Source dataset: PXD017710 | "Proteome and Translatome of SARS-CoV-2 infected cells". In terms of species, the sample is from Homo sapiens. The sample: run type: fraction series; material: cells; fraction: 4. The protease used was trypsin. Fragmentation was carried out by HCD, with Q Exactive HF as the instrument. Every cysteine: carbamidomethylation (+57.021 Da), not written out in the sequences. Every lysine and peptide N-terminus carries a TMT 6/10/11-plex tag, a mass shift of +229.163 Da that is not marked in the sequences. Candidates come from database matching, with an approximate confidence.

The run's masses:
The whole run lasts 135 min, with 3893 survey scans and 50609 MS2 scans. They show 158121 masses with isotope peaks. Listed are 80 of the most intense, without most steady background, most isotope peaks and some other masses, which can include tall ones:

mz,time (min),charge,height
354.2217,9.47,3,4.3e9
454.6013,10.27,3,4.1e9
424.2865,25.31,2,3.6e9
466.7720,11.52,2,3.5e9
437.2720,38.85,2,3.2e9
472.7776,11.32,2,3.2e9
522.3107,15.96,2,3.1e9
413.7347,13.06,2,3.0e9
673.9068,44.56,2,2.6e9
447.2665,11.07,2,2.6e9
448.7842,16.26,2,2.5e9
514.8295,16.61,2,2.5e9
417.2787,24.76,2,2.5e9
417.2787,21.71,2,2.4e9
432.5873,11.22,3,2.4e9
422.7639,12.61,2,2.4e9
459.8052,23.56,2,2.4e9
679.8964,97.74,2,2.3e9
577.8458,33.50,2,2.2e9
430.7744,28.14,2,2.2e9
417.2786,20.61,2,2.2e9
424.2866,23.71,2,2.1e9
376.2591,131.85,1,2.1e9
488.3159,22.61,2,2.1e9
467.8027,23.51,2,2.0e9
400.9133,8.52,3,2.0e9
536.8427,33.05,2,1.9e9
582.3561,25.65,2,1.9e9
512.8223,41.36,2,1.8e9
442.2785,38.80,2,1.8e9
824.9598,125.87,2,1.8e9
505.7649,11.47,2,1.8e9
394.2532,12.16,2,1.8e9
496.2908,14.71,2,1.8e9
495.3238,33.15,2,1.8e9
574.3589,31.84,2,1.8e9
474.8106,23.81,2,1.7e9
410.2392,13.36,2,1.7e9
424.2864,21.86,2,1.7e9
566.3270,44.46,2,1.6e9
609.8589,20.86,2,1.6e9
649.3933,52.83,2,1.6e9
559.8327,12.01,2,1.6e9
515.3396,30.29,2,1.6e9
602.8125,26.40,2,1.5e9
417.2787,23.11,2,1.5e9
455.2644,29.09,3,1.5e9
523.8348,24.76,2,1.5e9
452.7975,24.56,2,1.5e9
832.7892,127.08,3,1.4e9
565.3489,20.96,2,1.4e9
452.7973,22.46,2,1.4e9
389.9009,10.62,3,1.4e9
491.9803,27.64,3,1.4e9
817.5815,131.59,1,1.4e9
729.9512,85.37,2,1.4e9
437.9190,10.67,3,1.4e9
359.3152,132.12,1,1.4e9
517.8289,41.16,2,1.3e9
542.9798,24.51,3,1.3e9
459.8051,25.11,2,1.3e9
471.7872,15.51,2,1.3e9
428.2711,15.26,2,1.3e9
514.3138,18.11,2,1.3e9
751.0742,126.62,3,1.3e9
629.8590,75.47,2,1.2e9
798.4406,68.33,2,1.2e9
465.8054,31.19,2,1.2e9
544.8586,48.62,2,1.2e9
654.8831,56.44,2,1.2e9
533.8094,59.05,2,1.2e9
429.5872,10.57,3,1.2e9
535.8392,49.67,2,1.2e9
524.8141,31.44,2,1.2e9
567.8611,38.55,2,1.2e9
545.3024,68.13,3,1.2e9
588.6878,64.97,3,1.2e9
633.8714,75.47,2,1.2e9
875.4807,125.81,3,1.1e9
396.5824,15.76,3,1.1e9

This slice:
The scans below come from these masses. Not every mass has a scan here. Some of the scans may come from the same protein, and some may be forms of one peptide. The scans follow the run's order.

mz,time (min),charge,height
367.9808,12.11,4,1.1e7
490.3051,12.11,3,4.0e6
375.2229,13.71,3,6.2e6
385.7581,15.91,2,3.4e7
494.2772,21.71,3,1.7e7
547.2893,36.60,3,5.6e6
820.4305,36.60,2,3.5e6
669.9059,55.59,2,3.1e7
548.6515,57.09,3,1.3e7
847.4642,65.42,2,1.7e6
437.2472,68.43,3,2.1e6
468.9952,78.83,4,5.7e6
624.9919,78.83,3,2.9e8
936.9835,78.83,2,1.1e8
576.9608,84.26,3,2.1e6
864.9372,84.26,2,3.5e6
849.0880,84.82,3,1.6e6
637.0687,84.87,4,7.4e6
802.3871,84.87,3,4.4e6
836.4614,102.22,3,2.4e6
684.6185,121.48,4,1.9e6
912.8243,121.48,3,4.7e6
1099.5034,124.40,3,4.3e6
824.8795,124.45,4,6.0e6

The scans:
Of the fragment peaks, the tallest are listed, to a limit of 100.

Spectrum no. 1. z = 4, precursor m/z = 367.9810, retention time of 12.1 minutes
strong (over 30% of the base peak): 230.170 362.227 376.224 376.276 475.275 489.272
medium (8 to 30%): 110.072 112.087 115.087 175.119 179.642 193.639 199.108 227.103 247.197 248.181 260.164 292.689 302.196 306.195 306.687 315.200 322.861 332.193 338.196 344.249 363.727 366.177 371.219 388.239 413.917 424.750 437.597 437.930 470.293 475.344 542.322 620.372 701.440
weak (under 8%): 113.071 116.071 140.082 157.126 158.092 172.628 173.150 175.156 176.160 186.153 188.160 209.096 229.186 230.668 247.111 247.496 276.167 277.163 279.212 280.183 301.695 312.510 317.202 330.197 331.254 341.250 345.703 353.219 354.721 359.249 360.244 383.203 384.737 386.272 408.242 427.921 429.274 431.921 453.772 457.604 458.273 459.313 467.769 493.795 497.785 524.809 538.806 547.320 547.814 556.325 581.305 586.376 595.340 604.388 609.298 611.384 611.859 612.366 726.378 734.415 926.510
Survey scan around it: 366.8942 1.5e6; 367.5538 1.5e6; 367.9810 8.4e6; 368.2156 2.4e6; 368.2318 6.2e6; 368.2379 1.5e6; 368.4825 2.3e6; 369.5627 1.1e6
Explained peaks:
y1 +K: 376.276
y2 +V: 475.344
y3 +E: 604.388
y4 +P: 701.440
y5++ +R: 429.274
y6++ +E: 493.795
y7++ +P: 542.322
b1 +R: 386.272
b1++: 193.639
b3 +PE: 612.366
b3++: 306.687
b4++ +R: 384.737
b6++ +PE: 497.785
b6+++: 332.193
b7++ +V: 547.320
y1-NH3: 359.249
y3-H2O: 586.376
b3-NH3: 595.340
b4-NH3++: 376.224
b5-NH3++: 424.750
b6-NH3++: 489.272
b7-NH3++: 538.806
parent-NH3++++: 363.727
int PER: 383.203
int PERPE: 609.298
imm R-NH3: 112.087
tag ion: 230.170
Proposed peptide: RPERPEVK - very high

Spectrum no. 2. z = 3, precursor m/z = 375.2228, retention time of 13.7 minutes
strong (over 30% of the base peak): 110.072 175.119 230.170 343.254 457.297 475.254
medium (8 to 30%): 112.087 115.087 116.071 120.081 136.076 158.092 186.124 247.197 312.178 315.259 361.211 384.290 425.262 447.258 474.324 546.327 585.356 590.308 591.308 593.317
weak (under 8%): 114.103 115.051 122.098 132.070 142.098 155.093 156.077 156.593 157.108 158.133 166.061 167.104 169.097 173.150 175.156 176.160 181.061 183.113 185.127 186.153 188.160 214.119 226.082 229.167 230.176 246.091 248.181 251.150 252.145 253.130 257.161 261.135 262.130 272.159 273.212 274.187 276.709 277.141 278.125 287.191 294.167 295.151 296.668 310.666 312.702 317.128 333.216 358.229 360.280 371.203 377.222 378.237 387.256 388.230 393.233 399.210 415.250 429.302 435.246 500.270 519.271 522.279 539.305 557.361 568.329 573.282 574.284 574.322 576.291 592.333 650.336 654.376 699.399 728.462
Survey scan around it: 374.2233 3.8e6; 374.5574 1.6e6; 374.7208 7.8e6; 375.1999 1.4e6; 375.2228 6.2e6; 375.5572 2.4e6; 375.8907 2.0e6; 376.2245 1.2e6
Explained peaks:
y1 +R: 175.119
y2 +H: 312.178
y2++: 156.593
y3 +L: 425.262
y4 +N: 539.305
b1 +I: 343.254
b2 +N: 457.297
b3 +Q: 585.356
b4 +N: 699.399
y1-H2O: 157.108
y1-NH3: 158.092
y2-H2O: 294.167
y2-NH3: 295.151
y4-NH3: 522.279
y5-NH3: 650.336
b3-NH3: 568.329
a1: 315.259
a2: 429.302
a3: 557.361
imm H: 110.072
imm R-NH3: 112.087
tag ion: 230.170
Proposed peptide: INQNLHR - very high

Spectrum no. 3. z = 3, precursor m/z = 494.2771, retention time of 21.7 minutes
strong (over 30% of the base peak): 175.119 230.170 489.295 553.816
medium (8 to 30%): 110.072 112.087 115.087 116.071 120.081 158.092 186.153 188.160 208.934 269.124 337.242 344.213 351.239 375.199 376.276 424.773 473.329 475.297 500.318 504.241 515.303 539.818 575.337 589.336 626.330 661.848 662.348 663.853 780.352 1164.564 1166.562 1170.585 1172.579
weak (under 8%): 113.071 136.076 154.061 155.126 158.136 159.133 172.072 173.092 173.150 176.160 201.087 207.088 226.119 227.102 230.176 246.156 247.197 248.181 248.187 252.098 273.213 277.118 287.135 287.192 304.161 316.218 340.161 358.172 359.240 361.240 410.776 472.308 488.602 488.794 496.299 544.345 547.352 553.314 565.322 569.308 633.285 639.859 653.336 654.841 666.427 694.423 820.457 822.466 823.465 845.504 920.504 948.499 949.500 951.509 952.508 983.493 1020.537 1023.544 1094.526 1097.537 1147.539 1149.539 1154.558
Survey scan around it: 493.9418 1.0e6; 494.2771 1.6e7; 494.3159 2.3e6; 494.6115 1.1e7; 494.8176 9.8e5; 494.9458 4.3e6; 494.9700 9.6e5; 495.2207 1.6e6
Explained peaks:
y1 +R: 175.119
y2 +E: 304.161
y3 +A: 375.199
y4 +E: 504.241
y5 +E: 633.285
y6 +F: 780.352
y7++ +K: 569.308
b1 +N: 344.213
b2++ +K: 351.239
b3++ +F: 424.773
b4++ +E: 489.295
b5++ +E: 553.816
b6++ +A: 589.336
y1-NH3: 158.092
y2-NH3: 287.135
y3-NH3: 358.172
a1: 316.218
parent-NH3+++: 488.602
imm R-NH3: 112.087
imm F: 120.081
tag ion: 230.170
Proposed peptide: NKFEEAER - very high

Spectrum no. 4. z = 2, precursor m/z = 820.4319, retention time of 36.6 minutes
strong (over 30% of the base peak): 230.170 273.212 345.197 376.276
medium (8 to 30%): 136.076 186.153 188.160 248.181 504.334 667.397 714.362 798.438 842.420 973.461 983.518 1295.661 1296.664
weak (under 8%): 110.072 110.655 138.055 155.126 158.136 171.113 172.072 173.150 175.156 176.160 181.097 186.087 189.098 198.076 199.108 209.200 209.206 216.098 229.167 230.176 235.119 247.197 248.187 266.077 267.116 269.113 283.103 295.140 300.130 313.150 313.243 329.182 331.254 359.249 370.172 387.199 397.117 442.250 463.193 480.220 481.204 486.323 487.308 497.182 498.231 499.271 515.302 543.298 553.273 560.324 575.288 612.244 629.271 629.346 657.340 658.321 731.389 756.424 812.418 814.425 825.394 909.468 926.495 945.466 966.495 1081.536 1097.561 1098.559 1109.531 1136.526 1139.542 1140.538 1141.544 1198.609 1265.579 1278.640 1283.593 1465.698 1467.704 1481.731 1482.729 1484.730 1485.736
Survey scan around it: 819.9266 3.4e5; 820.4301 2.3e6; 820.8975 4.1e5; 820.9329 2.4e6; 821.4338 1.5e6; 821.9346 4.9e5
Explained peaks:
y1 +K: 376.276
y2 +Q: 504.334
y3 +Y: 667.397
y4 +M: 798.438
y5 +Q: 926.495
y6 +G: 983.518
y7 +N: 1097.561
y8 +T: 1198.609
y9 +P: 1295.661
b1 +D: 345.197
b2 +P: 442.250
b3 +T: 543.298
b4 +N: 657.340
b5 +G: 714.362
b6 +Q: 842.420
b7 +M: 973.461
b8 +Y: 1136.526
y1-NH3: 359.249
y2-H2O: 486.323
y2-NH3: 487.308
y5-NH3: 909.468
y6-NH3: 966.495
y9-NH3: 1278.640
b6-NH3: 825.394
a3: 515.302
a4: 629.346
a6: 814.425
a7: 945.466
int PT-CO: 171.113
int NG: 172.072
int PT-H2O: 181.097
int GQ: 186.087
int PT: 199.108
int TN: 216.098
int PTN-H2O: 295.140
int NGQ: 300.130
int PTN: 313.150
int PTNG: 370.172
int PTNGQ: 498.231
int PTNGQM: 629.271
imm Y: 136.076
tag ion: 230.170
y7 13C: 1098.559
y9 13C: 1296.664
Proposed peptide: DPTNGQMYQK - very high

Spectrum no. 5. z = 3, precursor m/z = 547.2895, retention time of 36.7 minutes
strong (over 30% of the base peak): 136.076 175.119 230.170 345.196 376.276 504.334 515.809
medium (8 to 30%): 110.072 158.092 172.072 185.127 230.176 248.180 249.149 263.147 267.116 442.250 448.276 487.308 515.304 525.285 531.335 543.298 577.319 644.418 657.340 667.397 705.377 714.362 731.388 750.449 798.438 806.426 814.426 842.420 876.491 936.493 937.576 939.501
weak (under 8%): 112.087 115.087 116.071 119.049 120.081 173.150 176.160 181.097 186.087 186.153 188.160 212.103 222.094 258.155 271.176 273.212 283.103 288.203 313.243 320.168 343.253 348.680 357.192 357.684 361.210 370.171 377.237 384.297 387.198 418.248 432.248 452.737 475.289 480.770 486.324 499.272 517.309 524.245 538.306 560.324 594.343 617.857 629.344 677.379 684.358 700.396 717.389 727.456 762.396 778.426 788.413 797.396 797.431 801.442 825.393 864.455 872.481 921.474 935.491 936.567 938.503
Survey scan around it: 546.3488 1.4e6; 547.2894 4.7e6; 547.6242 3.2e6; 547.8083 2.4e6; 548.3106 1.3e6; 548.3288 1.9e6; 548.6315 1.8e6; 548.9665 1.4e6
The same neutral mass as scan 4, at another charge and at about the same time. The peaks in common include scan 4's b3, b4, b5, b6, y1, y2, y3 and y4.
Explained peaks:
y1 +K: 376.276
y2 +Q: 504.334
y3 +Y: 667.397
y4 +M: 798.438
b1 +D: 345.196
b2 +P: 442.250
b3 +T: 543.298
b4 +N: 657.340
b5 +G: 714.362
b6 +Q: 842.420
y2-H2O: 486.324
y2-NH3: 487.308
b3-H2O: 525.285
b6-NH3: 825.393
a3: 515.304
a4: 629.344
a6: 814.426
int PTNG: 370.171
imm Y: 136.076
tag ion: 230.170
Proposed peptide: DPTNGQMYQK - very high

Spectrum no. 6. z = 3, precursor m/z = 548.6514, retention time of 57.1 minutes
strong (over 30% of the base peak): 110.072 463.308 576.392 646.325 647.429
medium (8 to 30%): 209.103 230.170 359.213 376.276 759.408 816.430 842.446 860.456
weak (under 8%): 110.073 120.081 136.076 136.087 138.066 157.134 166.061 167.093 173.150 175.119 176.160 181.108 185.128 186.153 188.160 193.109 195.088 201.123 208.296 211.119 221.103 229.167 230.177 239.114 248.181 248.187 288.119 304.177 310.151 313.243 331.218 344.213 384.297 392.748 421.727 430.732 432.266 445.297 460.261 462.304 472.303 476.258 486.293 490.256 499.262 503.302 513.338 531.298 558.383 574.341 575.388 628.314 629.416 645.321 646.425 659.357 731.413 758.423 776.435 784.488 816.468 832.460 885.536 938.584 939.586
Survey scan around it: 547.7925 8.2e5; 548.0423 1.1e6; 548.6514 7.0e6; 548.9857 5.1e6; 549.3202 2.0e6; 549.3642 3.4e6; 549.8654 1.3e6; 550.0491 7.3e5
Explained peaks:
y1 +K: 376.276
y2 +S: 463.308
y3 +L: 576.392
y4 +A: 647.429
y5 +H: 784.488
y5++: 392.748
y6 +T: 885.536
b1 +E: 359.213
b2 +T: 460.261
b3 +A: 531.298
b4 +D: 646.325
b5 +I: 759.408
b6 +T: 860.456
b7++ +H: 499.262
y2-H2O: 445.297
y3-H2O: 558.383
y4-H2O: 629.416
b4-H2O: 628.314
b6-H2O: 842.446
b7-H2O++: 490.256
a1: 331.218
a2: 432.266
a3: 503.302
a5: 731.413
a6: 832.460
int AL-CO: 157.134
int HA-CO: 181.108
int AL: 185.128
int LS: 201.123
int HA: 209.103
int TH-CO: 211.119
int TH-H2O: 221.103
int TH: 239.114
int TAD: 288.119
int THA: 310.151
imm H: 110.072
tag ion: 230.170
Proposed peptide: ETADITHALSK - very high

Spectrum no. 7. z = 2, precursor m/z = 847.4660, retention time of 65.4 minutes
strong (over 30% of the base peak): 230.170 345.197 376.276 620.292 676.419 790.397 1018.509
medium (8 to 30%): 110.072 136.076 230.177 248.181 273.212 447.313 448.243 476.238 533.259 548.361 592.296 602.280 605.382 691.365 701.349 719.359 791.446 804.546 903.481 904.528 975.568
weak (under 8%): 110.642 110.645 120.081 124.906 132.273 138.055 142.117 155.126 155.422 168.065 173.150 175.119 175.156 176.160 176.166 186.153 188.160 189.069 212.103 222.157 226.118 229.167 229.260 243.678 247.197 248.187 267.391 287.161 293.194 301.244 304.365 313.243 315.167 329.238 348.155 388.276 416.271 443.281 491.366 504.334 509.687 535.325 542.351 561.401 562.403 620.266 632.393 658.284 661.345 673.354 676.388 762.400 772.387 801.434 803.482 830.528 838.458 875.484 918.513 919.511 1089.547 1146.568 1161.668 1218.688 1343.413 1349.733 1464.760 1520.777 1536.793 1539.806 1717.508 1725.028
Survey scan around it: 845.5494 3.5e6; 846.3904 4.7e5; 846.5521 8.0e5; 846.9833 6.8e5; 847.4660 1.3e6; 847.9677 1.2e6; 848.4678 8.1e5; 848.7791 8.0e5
Explained peaks:
y1 +K: 376.276
y2 +A: 447.313
y3 +T: 548.361
y4 +G: 605.382
y5 +A: 676.419
y6 +D: 791.446
y7 +L: 904.528
y8 +A: 975.568
y10 +SV: 1161.668
y11 +G: 1218.688
y12 +M: 1349.733
b1 +D: 345.197
b2 +M: 476.238
b3 +G: 533.259
b4 +S: 620.292
b5 +V: 719.359
b6 +A: 790.397
b7 +L: 903.481
b8 +D: 1018.509
b9 +A: 1089.547
b10 +G: 1146.568
b4-H2O: 602.280
b5-H2O: 701.349
b6-H2O: 772.387
a2: 448.243
a4: 592.296
a5: 691.365
a6: 762.400
a7: 875.484
parent-H2O++: 838.458
int MG: 189.069
int GSVA: 315.167
tag ion: 230.170
Proposed peptide: DMGSVALDAGTAK - very high

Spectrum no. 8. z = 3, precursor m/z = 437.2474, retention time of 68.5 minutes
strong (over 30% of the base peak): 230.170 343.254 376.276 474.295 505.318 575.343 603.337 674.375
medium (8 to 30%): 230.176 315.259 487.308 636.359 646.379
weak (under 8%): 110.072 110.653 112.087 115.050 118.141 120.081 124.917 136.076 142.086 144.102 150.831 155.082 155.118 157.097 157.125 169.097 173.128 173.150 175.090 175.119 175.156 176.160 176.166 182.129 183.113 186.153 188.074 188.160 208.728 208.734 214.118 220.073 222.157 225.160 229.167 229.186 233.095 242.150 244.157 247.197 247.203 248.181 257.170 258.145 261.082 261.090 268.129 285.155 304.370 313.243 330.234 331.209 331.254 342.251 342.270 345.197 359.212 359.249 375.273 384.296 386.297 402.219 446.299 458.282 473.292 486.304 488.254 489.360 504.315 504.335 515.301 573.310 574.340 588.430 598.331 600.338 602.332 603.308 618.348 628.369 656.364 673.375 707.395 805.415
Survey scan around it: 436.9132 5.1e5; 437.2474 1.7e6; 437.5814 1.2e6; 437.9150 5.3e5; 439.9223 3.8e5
Explained peaks:
y1 +K: 376.276
y2 +E: 505.318
y3 +M: 636.359
y4 +A: 707.395
b1 +I: 343.254
b2 +M: 474.295
b3 +E: 603.337
b4 +A: 674.375
b5 +M: 805.415
y1-NH3: 359.249
y2-H2O: 487.308
y2-H2O++: 244.157
y3-H2O: 618.348
y4-H2O++: 345.197
b4-H2O: 656.364
a1: 315.259
a2: 446.299
a3: 575.343
a4: 646.379
int ME-CO: 233.095
int ME: 261.090
tag ion: 230.170
Proposed peptide: IMEAMEK - very high

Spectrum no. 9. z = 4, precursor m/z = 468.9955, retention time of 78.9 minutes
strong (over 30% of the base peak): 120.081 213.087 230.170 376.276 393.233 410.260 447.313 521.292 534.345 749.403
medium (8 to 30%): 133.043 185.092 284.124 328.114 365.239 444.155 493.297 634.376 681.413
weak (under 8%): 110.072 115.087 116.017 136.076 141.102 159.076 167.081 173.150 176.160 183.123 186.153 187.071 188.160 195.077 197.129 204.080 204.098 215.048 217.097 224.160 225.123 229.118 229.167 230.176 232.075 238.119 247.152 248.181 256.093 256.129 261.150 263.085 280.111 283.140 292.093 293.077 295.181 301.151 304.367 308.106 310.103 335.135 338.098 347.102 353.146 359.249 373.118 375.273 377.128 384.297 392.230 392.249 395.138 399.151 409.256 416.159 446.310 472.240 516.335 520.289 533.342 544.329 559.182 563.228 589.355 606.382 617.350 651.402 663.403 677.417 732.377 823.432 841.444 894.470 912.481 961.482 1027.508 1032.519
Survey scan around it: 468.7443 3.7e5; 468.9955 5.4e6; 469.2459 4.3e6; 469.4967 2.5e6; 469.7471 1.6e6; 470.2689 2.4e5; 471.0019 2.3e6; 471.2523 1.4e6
Explained peaks:
y1 +K: 376.276
y2 +A: 447.313
y2++: 224.160
y3 +S: 534.345
y4 +F: 681.413
y5 +C: 841.444
y6 +A: 912.481
y7 +D: 1027.508
b1 +Y: 393.233
b2 +Q: 521.292
b3 +I: 634.376
b4 +D: 749.403
b6 +PD: 961.482
b7 +A: 1032.519
y1-NH3: 359.249
y3-H2O: 516.335
y4-H2O: 663.403
y5-H2O: 823.432
y6-H2O: 894.470
b3-NH3: 617.350
b4-NH3: 732.377
a1: 365.239
a2: 493.297
a3: 606.382
int SA: 159.076
int DP-CO: 185.092
int DA: 187.071
int AC-CO: 204.080
int DP: 213.087
int ID: 229.118
int AC: 232.075
int CF-CO: 280.111
int PDA: 284.124
int CF: 308.106
int DPD: 328.114
int DAC: 347.102
int CFS-H2O: 377.128
int CFS: 395.138
int DPDA: 399.151
int PDAC: 444.155
imm F: 120.081
imm C(cam): 133.043
imm Y: 136.076
tag ion: 230.170
Proposed peptide: YQIDPDACFSAK - very high

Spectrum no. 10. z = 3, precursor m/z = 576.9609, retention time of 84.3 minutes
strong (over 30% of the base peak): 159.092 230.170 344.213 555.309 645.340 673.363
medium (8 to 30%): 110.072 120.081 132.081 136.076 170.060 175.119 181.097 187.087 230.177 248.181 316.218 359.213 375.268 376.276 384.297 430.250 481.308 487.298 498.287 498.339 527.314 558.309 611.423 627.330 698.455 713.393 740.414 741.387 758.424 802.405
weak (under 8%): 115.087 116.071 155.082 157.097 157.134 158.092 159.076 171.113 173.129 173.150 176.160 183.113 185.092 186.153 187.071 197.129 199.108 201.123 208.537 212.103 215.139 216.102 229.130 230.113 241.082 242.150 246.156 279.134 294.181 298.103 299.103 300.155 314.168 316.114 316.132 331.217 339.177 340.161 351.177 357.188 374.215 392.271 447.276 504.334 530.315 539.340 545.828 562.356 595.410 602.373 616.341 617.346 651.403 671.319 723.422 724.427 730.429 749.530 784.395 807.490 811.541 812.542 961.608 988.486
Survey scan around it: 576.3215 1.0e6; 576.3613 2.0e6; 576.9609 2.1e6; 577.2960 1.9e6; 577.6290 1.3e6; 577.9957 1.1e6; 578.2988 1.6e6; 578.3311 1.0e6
Explained peaks:
y1 +R: 175.119
y2 +A: 246.156
y3 +Q: 374.215
y4 +L: 487.298
y5 +E: 616.341
y6 +G: 673.363
y7 +E: 802.405
y8 +W: 988.486
b1 +N: 344.213
b3 +PG: 498.287
b4 +G: 555.309
b5 +W: 741.387
y1-NH3: 158.092
y2-NH3: 229.130
y3-NH3: 357.188
y7-H2O: 784.395
a1: 316.218
a4: 527.314
a5: 713.393
int PGG: 212.103
int EGE-H2O: 298.103
int GEL: 300.155
int EGE: 316.114
imm W: 159.092
tag ion: 230.170
Proposed peptide: NPGGWWEGELQAR - very high

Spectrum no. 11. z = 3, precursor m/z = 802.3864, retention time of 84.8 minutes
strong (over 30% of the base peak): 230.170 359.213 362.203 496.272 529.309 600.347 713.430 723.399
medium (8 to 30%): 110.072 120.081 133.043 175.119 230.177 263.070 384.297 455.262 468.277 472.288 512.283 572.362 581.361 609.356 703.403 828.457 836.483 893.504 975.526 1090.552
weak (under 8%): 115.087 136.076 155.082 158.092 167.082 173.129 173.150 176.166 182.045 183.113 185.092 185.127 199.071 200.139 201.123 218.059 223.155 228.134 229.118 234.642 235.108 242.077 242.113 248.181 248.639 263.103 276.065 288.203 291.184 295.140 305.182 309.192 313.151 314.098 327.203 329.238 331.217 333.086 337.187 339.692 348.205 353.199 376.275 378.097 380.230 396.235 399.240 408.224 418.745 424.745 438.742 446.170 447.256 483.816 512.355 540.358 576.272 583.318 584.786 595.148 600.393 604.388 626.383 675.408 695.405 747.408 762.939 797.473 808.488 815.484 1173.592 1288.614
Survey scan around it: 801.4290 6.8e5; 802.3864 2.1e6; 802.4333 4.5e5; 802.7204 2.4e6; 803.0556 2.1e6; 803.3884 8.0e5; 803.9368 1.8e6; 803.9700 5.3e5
Explained peaks:
y1 +R: 175.119
y2 +I: 288.203
y4 +PS: 472.288
y5 +G: 529.309
y6 +A: 600.347
y7 +I: 713.430
y8 +D: 828.457
y9 +F: 975.526
y10 +D: 1090.552
b1 +E: 359.213
b2 +H: 496.272
b2++: 248.639
b3 +I: 609.356
b3++: 305.182
b4 +N: 723.399
b4++: 362.203
b5 +L: 836.483
b5++: 418.745
b6 +G: 893.504
b6++: 447.256
b8++ +CD: 584.786
y1-NH3: 158.092
y4-NH3: 455.262
y4-NH3++: 228.134
y5-NH3: 512.283
y6-NH3: 583.318
y11-CH4SO: 1173.592
y12-CH4SO: 1288.614
b4-H2O++: 353.199
b6-NH3++: 438.742
b8-NH3++: 576.272
a1: 331.217
a2: 468.277
a3: 581.361
a4: 695.405
a5: 808.488
int GP: 155.082
int PS-H2O: 167.082
int SI-CO: 173.129
int SI-H2O: 183.113
int PS: 185.092
int IA: 185.127
int SI: 201.123
int GC: 218.059
int DI: 229.118
int DF-CO: 235.108
int GPS: 242.113
int DM(ox): 263.070
int DF: 263.103
int CD: 276.065
int AGPS: 313.151
int GCD: 333.086
int DM(ox)D: 378.097
int LGCD: 446.170
imm H: 110.072
imm F: 120.081
imm C(cam): 133.043
tag ion: 230.170
Proposed peptide: EHINLGCDM(ox)DFDIAGPSIR - very high

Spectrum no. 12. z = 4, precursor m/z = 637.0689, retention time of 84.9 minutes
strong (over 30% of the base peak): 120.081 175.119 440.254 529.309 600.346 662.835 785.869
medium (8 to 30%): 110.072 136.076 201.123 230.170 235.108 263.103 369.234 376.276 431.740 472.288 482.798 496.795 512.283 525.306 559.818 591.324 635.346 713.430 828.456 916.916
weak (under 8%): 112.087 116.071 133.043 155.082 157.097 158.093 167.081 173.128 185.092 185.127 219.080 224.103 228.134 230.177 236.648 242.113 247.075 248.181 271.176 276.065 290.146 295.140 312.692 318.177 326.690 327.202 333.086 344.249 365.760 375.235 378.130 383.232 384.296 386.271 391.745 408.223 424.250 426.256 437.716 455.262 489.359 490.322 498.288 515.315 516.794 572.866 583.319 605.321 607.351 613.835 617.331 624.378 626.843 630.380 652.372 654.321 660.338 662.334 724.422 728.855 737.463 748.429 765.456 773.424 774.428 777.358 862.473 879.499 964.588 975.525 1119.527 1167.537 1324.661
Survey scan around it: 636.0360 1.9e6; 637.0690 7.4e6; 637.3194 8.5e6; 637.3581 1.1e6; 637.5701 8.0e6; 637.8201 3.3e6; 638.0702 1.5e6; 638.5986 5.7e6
Compared with scan 11, this peptide measures about 140.11 Da heavier. Recurring here: scan 11's y1, y4, y5, y6, y7, y8 and y9.
Explained peaks:
y1 +R: 175.119
y3 +SI: 375.235
y4 +P: 472.288
y4++: 236.648
y5 +G: 529.309
y6 +A: 600.346
y7 +I: 713.430
y8 +D: 828.456
y9 +F: 975.525
b1 +R: 386.271
b2 +E: 515.315
b3 +H: 652.372
b3++: 326.690
b4 +I: 765.456
b4++: 383.232
b5 +N: 879.499
b5++: 440.254
b6++ +L: 496.795
b7++ +G: 525.306
b8++ +C: 605.321
b9 +D: 1324.661
b9++: 662.835
b11++ +MD: 785.869
b13++ +FD: 916.916
y1-NH3: 158.093
y2-NH3: 271.176
y4-NH3: 455.262
y4-NH3++: 228.134
y5-NH3: 512.283
y6-NH3: 583.319
b2-NH3: 498.288
b3-NH3: 635.346
b3-NH3++: 318.177
b4-NH3: 748.429
b5-NH3: 862.473
b5-NH3++: 431.740
b7-NH3++: 516.794
b9-NH3++: 654.321
b11-NH3++: 777.358
a3: 624.378
a4: 737.463
int GP: 155.082
int PS-CO: 157.097
int PS-H2O: 167.081
int SI-CO: 173.128
int PS: 185.092
int IA: 185.127
int SI: 201.123
int DM-CO: 219.080
int GPS-H2O: 224.103
int DF-CO: 235.108
int GPS: 242.113
int DM: 247.075
int DF: 263.103
int CD: 276.065
int GCD: 333.086
int DFD: 378.130
imm H: 110.072
imm R-NH3: 112.087
imm F: 120.081
imm C(cam): 133.043
tag ion: 230.170
Proposed peptide: REHINLGCDMDFDIAGPSIR - very high

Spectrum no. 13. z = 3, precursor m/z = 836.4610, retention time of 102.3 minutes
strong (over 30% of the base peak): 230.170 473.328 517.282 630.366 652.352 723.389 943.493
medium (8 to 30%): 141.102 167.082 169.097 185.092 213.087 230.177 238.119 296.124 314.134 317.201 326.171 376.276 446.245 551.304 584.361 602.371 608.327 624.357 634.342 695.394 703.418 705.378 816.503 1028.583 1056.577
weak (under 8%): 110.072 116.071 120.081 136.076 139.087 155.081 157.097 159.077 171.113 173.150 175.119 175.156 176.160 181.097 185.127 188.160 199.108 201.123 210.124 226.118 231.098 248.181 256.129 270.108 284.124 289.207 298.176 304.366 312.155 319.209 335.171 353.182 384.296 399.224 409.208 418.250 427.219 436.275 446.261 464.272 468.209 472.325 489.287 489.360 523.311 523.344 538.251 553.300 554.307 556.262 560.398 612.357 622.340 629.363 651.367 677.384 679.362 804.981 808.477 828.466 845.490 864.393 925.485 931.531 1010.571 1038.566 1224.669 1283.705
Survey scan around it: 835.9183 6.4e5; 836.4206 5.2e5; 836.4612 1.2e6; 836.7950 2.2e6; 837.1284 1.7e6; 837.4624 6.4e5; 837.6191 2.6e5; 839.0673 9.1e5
Explained peaks:
y1 +K: 376.276
y2 +P: 473.328
y3 +E: 602.371
y4 +T: 703.418
y5 +L: 816.503
y6 +D: 931.531
y7 +P: 1028.583
y10 +PSA: 1283.705
b1 +S: 317.201
b2 +E: 446.245
b3 +A: 517.282
b4 +L: 630.366
b6 +PT: 828.466
b7 +D: 943.493
b8 +L: 1056.577
b10 +PA: 1224.669
y3-H2O: 584.361
y7-H2O: 1010.571
b4-H2O: 612.357
b7-H2O: 925.485
b8-H2O: 1038.566
a1: 289.207
a2: 418.250
a3: 489.287
int PA-CO: 141.102
int PS-CO: 157.097
int SA: 159.077
int PS-H2O: 167.082
int PA: 169.097
int PT-CO: 171.113
int PT-H2O: 181.097
int PS: 185.092
int AL: 185.127
int PT: 199.108
int PD: 213.087
int TE: 231.098
int APS-H2O: 238.119
int APS: 256.129
int APD: 284.124
int PTD-H2O: 296.124
int PTD: 314.134
int DLP: 326.171
int PAPS: 353.182
int LPTD: 427.219
int PSAPD: 468.209
int PDLTE: 556.262
tag ion: 230.170
Proposed peptide: SEALPTDLPAPSAPDLTEPK - very high

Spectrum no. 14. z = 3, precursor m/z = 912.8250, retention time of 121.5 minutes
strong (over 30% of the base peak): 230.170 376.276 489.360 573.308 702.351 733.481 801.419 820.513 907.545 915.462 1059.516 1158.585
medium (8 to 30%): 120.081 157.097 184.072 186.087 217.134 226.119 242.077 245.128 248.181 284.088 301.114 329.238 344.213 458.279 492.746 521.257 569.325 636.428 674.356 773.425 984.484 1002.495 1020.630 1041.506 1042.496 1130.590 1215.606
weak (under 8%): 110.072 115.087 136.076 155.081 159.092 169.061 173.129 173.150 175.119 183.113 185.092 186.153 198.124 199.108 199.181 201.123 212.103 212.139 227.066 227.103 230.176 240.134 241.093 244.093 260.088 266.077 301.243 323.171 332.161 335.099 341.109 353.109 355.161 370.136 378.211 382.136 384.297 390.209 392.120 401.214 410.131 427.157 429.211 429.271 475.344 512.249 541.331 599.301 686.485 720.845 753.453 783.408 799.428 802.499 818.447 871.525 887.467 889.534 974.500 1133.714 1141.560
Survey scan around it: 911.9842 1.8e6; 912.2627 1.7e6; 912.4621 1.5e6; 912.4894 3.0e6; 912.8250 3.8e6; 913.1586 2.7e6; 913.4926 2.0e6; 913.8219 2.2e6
Explained peaks:
y1 +K: 376.276
y2 +L: 489.360
y3 +F: 636.428
y4 +P: 733.481
y5 +S: 820.513
y6 +S: 907.545
y7 +L: 1020.630
y8 +L: 1133.714
b1 +V: 329.238
b2 +E: 458.279
b3 +D: 573.308
b4 +E: 702.351
b5 +V: 801.419
b6 +N: 915.462
b7 +S: 1002.495
b8 +G: 1059.516
b9 +V: 1158.585
b10 +G: 1215.606
y5-H2O: 802.499
y6-H2O: 889.534
y20-H2O++: 1130.590
b5-H2O: 783.408
b7-H2O: 984.484
b8-H2O: 1041.506
b8-NH3: 1042.496
b9-NH3: 1141.560
a1: 301.243
a4: 674.356
a5: 773.425
a6: 887.467
a7: 974.500
int GV: 157.097
int SL-CO: 173.129
int SL-H2O: 183.113
int SP: 185.092
int GQ: 186.087
int SL: 201.123
int PF-CO: 217.134
int DGS-H2O: 242.077
int QD: 244.093
int PF: 245.128
int DGS: 260.088
int GQD: 301.114
int SPF: 332.161
imm F: 120.081
tag ion: 230.170
Proposed peptide: VEDEVNSGVGQDGSLLSSPFLK at M+1 - very high

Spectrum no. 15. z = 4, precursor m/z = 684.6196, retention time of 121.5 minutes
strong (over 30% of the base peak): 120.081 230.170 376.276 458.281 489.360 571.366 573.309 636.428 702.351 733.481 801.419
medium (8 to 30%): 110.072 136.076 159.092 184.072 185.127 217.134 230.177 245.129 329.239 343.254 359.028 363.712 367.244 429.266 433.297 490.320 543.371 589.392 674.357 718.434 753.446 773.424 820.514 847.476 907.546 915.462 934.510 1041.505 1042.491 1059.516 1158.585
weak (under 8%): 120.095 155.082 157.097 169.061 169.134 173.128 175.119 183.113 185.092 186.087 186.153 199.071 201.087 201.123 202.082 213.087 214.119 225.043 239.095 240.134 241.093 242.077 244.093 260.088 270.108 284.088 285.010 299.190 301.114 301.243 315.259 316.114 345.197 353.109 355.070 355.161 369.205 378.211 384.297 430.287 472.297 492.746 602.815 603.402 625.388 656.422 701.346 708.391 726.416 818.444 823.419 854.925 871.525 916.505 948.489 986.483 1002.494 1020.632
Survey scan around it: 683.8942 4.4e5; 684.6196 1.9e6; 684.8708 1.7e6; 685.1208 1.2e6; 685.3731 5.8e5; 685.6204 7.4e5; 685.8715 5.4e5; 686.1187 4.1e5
Explained peaks:
y1 +K: 376.276
y2 +L: 489.360
y3 +F: 636.428
y4 +P: 733.481
y4++: 367.244
y5 +S: 820.514
y6 +S: 907.546
y7 +L: 1020.632
b1 +V: 329.239
b2 +E: 458.281
b3 +D: 573.309
b4 +E: 702.351
b5 +V: 801.419
b6 +N: 915.462
b7 +S: 1002.494
b8 +G: 1059.516
b9 +V: 1158.585
b8-H2O: 1041.505
b8-NH3: 1042.491
a1: 301.243
a2: 430.287
a4: 674.357
a5: 773.424
int GV: 157.097
int SL-CO: 173.128
int SL-H2O: 183.113
int NS-H2O: 184.072
int SP: 185.092
int GQ: 186.087
int SL: 201.123
int NS: 202.082
int VN: 214.119
int PF-CO: 217.134
int DGS-H2O: 242.077
int QD: 244.093
int PF: 245.129
int DGS: 260.088
int GQD: 301.114
imm F: 120.081
tag ion: 230.170
Proposed peptide: VEDEVNSGVGQDGSLLSSPFLK - very high

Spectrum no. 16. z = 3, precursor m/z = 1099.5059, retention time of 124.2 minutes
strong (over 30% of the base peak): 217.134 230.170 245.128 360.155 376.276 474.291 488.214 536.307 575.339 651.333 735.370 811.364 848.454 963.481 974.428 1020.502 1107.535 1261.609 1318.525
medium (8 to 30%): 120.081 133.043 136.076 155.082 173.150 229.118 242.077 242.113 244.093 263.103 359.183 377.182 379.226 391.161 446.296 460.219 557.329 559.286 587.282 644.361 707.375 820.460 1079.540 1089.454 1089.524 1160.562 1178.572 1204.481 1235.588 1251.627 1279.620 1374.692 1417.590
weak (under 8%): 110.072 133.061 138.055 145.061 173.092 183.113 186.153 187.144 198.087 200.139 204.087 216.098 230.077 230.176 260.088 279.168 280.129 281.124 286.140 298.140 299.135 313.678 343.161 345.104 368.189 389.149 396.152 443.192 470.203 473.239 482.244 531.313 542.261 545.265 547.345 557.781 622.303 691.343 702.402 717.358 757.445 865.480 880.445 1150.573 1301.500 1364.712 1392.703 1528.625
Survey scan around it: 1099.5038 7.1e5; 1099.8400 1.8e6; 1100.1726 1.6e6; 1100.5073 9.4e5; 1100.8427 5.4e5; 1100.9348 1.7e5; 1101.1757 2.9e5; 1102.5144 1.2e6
Explained peaks:
y1 +K: 376.276
y2 +C: 536.307
y3 +D: 651.333
y4 +C: 811.364
y5 +Y: 974.428
y6 +D: 1089.454
y7 +D: 1204.481
y8 +N: 1318.525
y9 +V: 1417.590
b2 +PF: 474.291
b3 +T: 575.339
b4 +C: 735.370
b5 +L: 848.454
b6 +D: 963.481
b7 +G: 1020.502
b8 +S: 1107.535
b9 +A: 1178.572
b10 +T: 1279.620
b11 +I: 1392.703
y8-NH3: 1301.500
y10-NH3: 1528.625
b3-H2O: 557.329
b4-H2O: 717.358
b8-H2O: 1089.524
b9-H2O: 1160.562
b10-H2O: 1261.609
b11-H2O: 1374.692
a2: 446.296
a3: 547.345
a4: 707.375
a5: 820.460
a8: 1079.540
a9: 1150.573
a10: 1251.627
a11: 1364.712
int GS: 145.061
int AT-H2O: 155.082
int AT: 173.092
int GSA-H2O: 198.087
int GSA: 216.098
int PF-CO: 217.134
int LD: 229.118
int ND: 230.077
int DGS-H2O: 242.077
int DQ: 244.093
int PF: 245.128
int DGS: 260.088
int FD: 263.103
int LDG: 286.140
int DQV: 343.161
int NDD: 345.104
int PFD: 360.155
int CLD: 389.149
int FDQ: 391.161
int IPFD: 473.239
int PFDQ: 488.214
int PFDQV: 587.282
imm F: 120.081
imm C(cam): 133.043
imm Y: 136.076
tag ion: 230.170
Proposed peptide: PFTCLDGSATIPFDQVNDDYCDCK - very high

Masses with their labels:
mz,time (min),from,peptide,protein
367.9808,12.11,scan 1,RPERPEVK,PLEKHA6
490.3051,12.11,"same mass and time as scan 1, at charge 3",RPERPEVK,PLEKHA6
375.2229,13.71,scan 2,INQNLHR,UBE4A
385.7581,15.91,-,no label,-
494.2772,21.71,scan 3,NKFEEAER,PRKCSH
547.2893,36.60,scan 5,DPTNGQMYQK,UBE4A
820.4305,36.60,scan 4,DPTNGQMYQK,UBE4A
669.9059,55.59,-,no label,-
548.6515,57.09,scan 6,ETADITHALSK,RAB3GAP1
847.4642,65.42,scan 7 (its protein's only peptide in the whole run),DMGSVALDAGTAK,GPN1 (rests on one peptide)
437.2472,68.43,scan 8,IMEAMEK,PIN4
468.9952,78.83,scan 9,YQIDPDACFSAK,VDAC1
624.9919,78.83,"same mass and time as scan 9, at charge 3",YQIDPDACFSAK,VDAC1
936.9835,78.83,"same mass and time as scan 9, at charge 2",YQIDPDACFSAK,VDAC1
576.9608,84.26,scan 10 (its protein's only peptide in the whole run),NPGGWWEGELQAR,ITSN1 (rests on one peptide)
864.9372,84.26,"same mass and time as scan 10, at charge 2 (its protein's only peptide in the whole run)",NPGGWWEGELQAR,ITSN1 (rests on one peptide)
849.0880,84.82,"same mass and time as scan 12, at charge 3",REHINLGCDMDFDIAGPSIR,VDAC1
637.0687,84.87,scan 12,REHINLGCDMDFDIAGPSIR,VDAC1
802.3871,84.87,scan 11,EHINLGCDM(ox)DFDIAGPSIR,VDAC1
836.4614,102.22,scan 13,SEALPTDLPAPSAPDLTEPK,PRKCSH
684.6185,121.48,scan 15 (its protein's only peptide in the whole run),VEDEVNSGVGQDGSLLSSPFLK,SLC35A4 (rests on one peptide)
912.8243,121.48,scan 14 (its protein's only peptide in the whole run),VEDEVNSGVGQDGSLLSSPFLK at M+1,SLC35A4 (rests on one peptide)
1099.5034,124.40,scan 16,PFTCLDGSATIPFDQVNDDYCDCK,PRKCSH
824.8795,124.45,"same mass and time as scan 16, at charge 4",PFTCLDGSATIPFDQVNDDYCDCK,PRKCSH

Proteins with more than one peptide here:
- Scans 2, 4 and 5: 2 peptides of Ubiquitin conjugation factor E4 A (UBE4A, Q14139). These scans cover residues 318-327 and 532-538 of its 1066 residues.
- Scans 3, 13 and 16: 3 peptides of Glucosidase 2 subunit beta (PRKCSH, P14314). These scans cover residues 36-59, 282-301 and 375-382 of its 528 residues.
- Scans 9, 11 and 12: 3 peptides of Non-selective voltage-gated ion channel VDAC1 (VDAC1, P21796). These scans cover residues 120-139 and 225-236 of its 283 residues.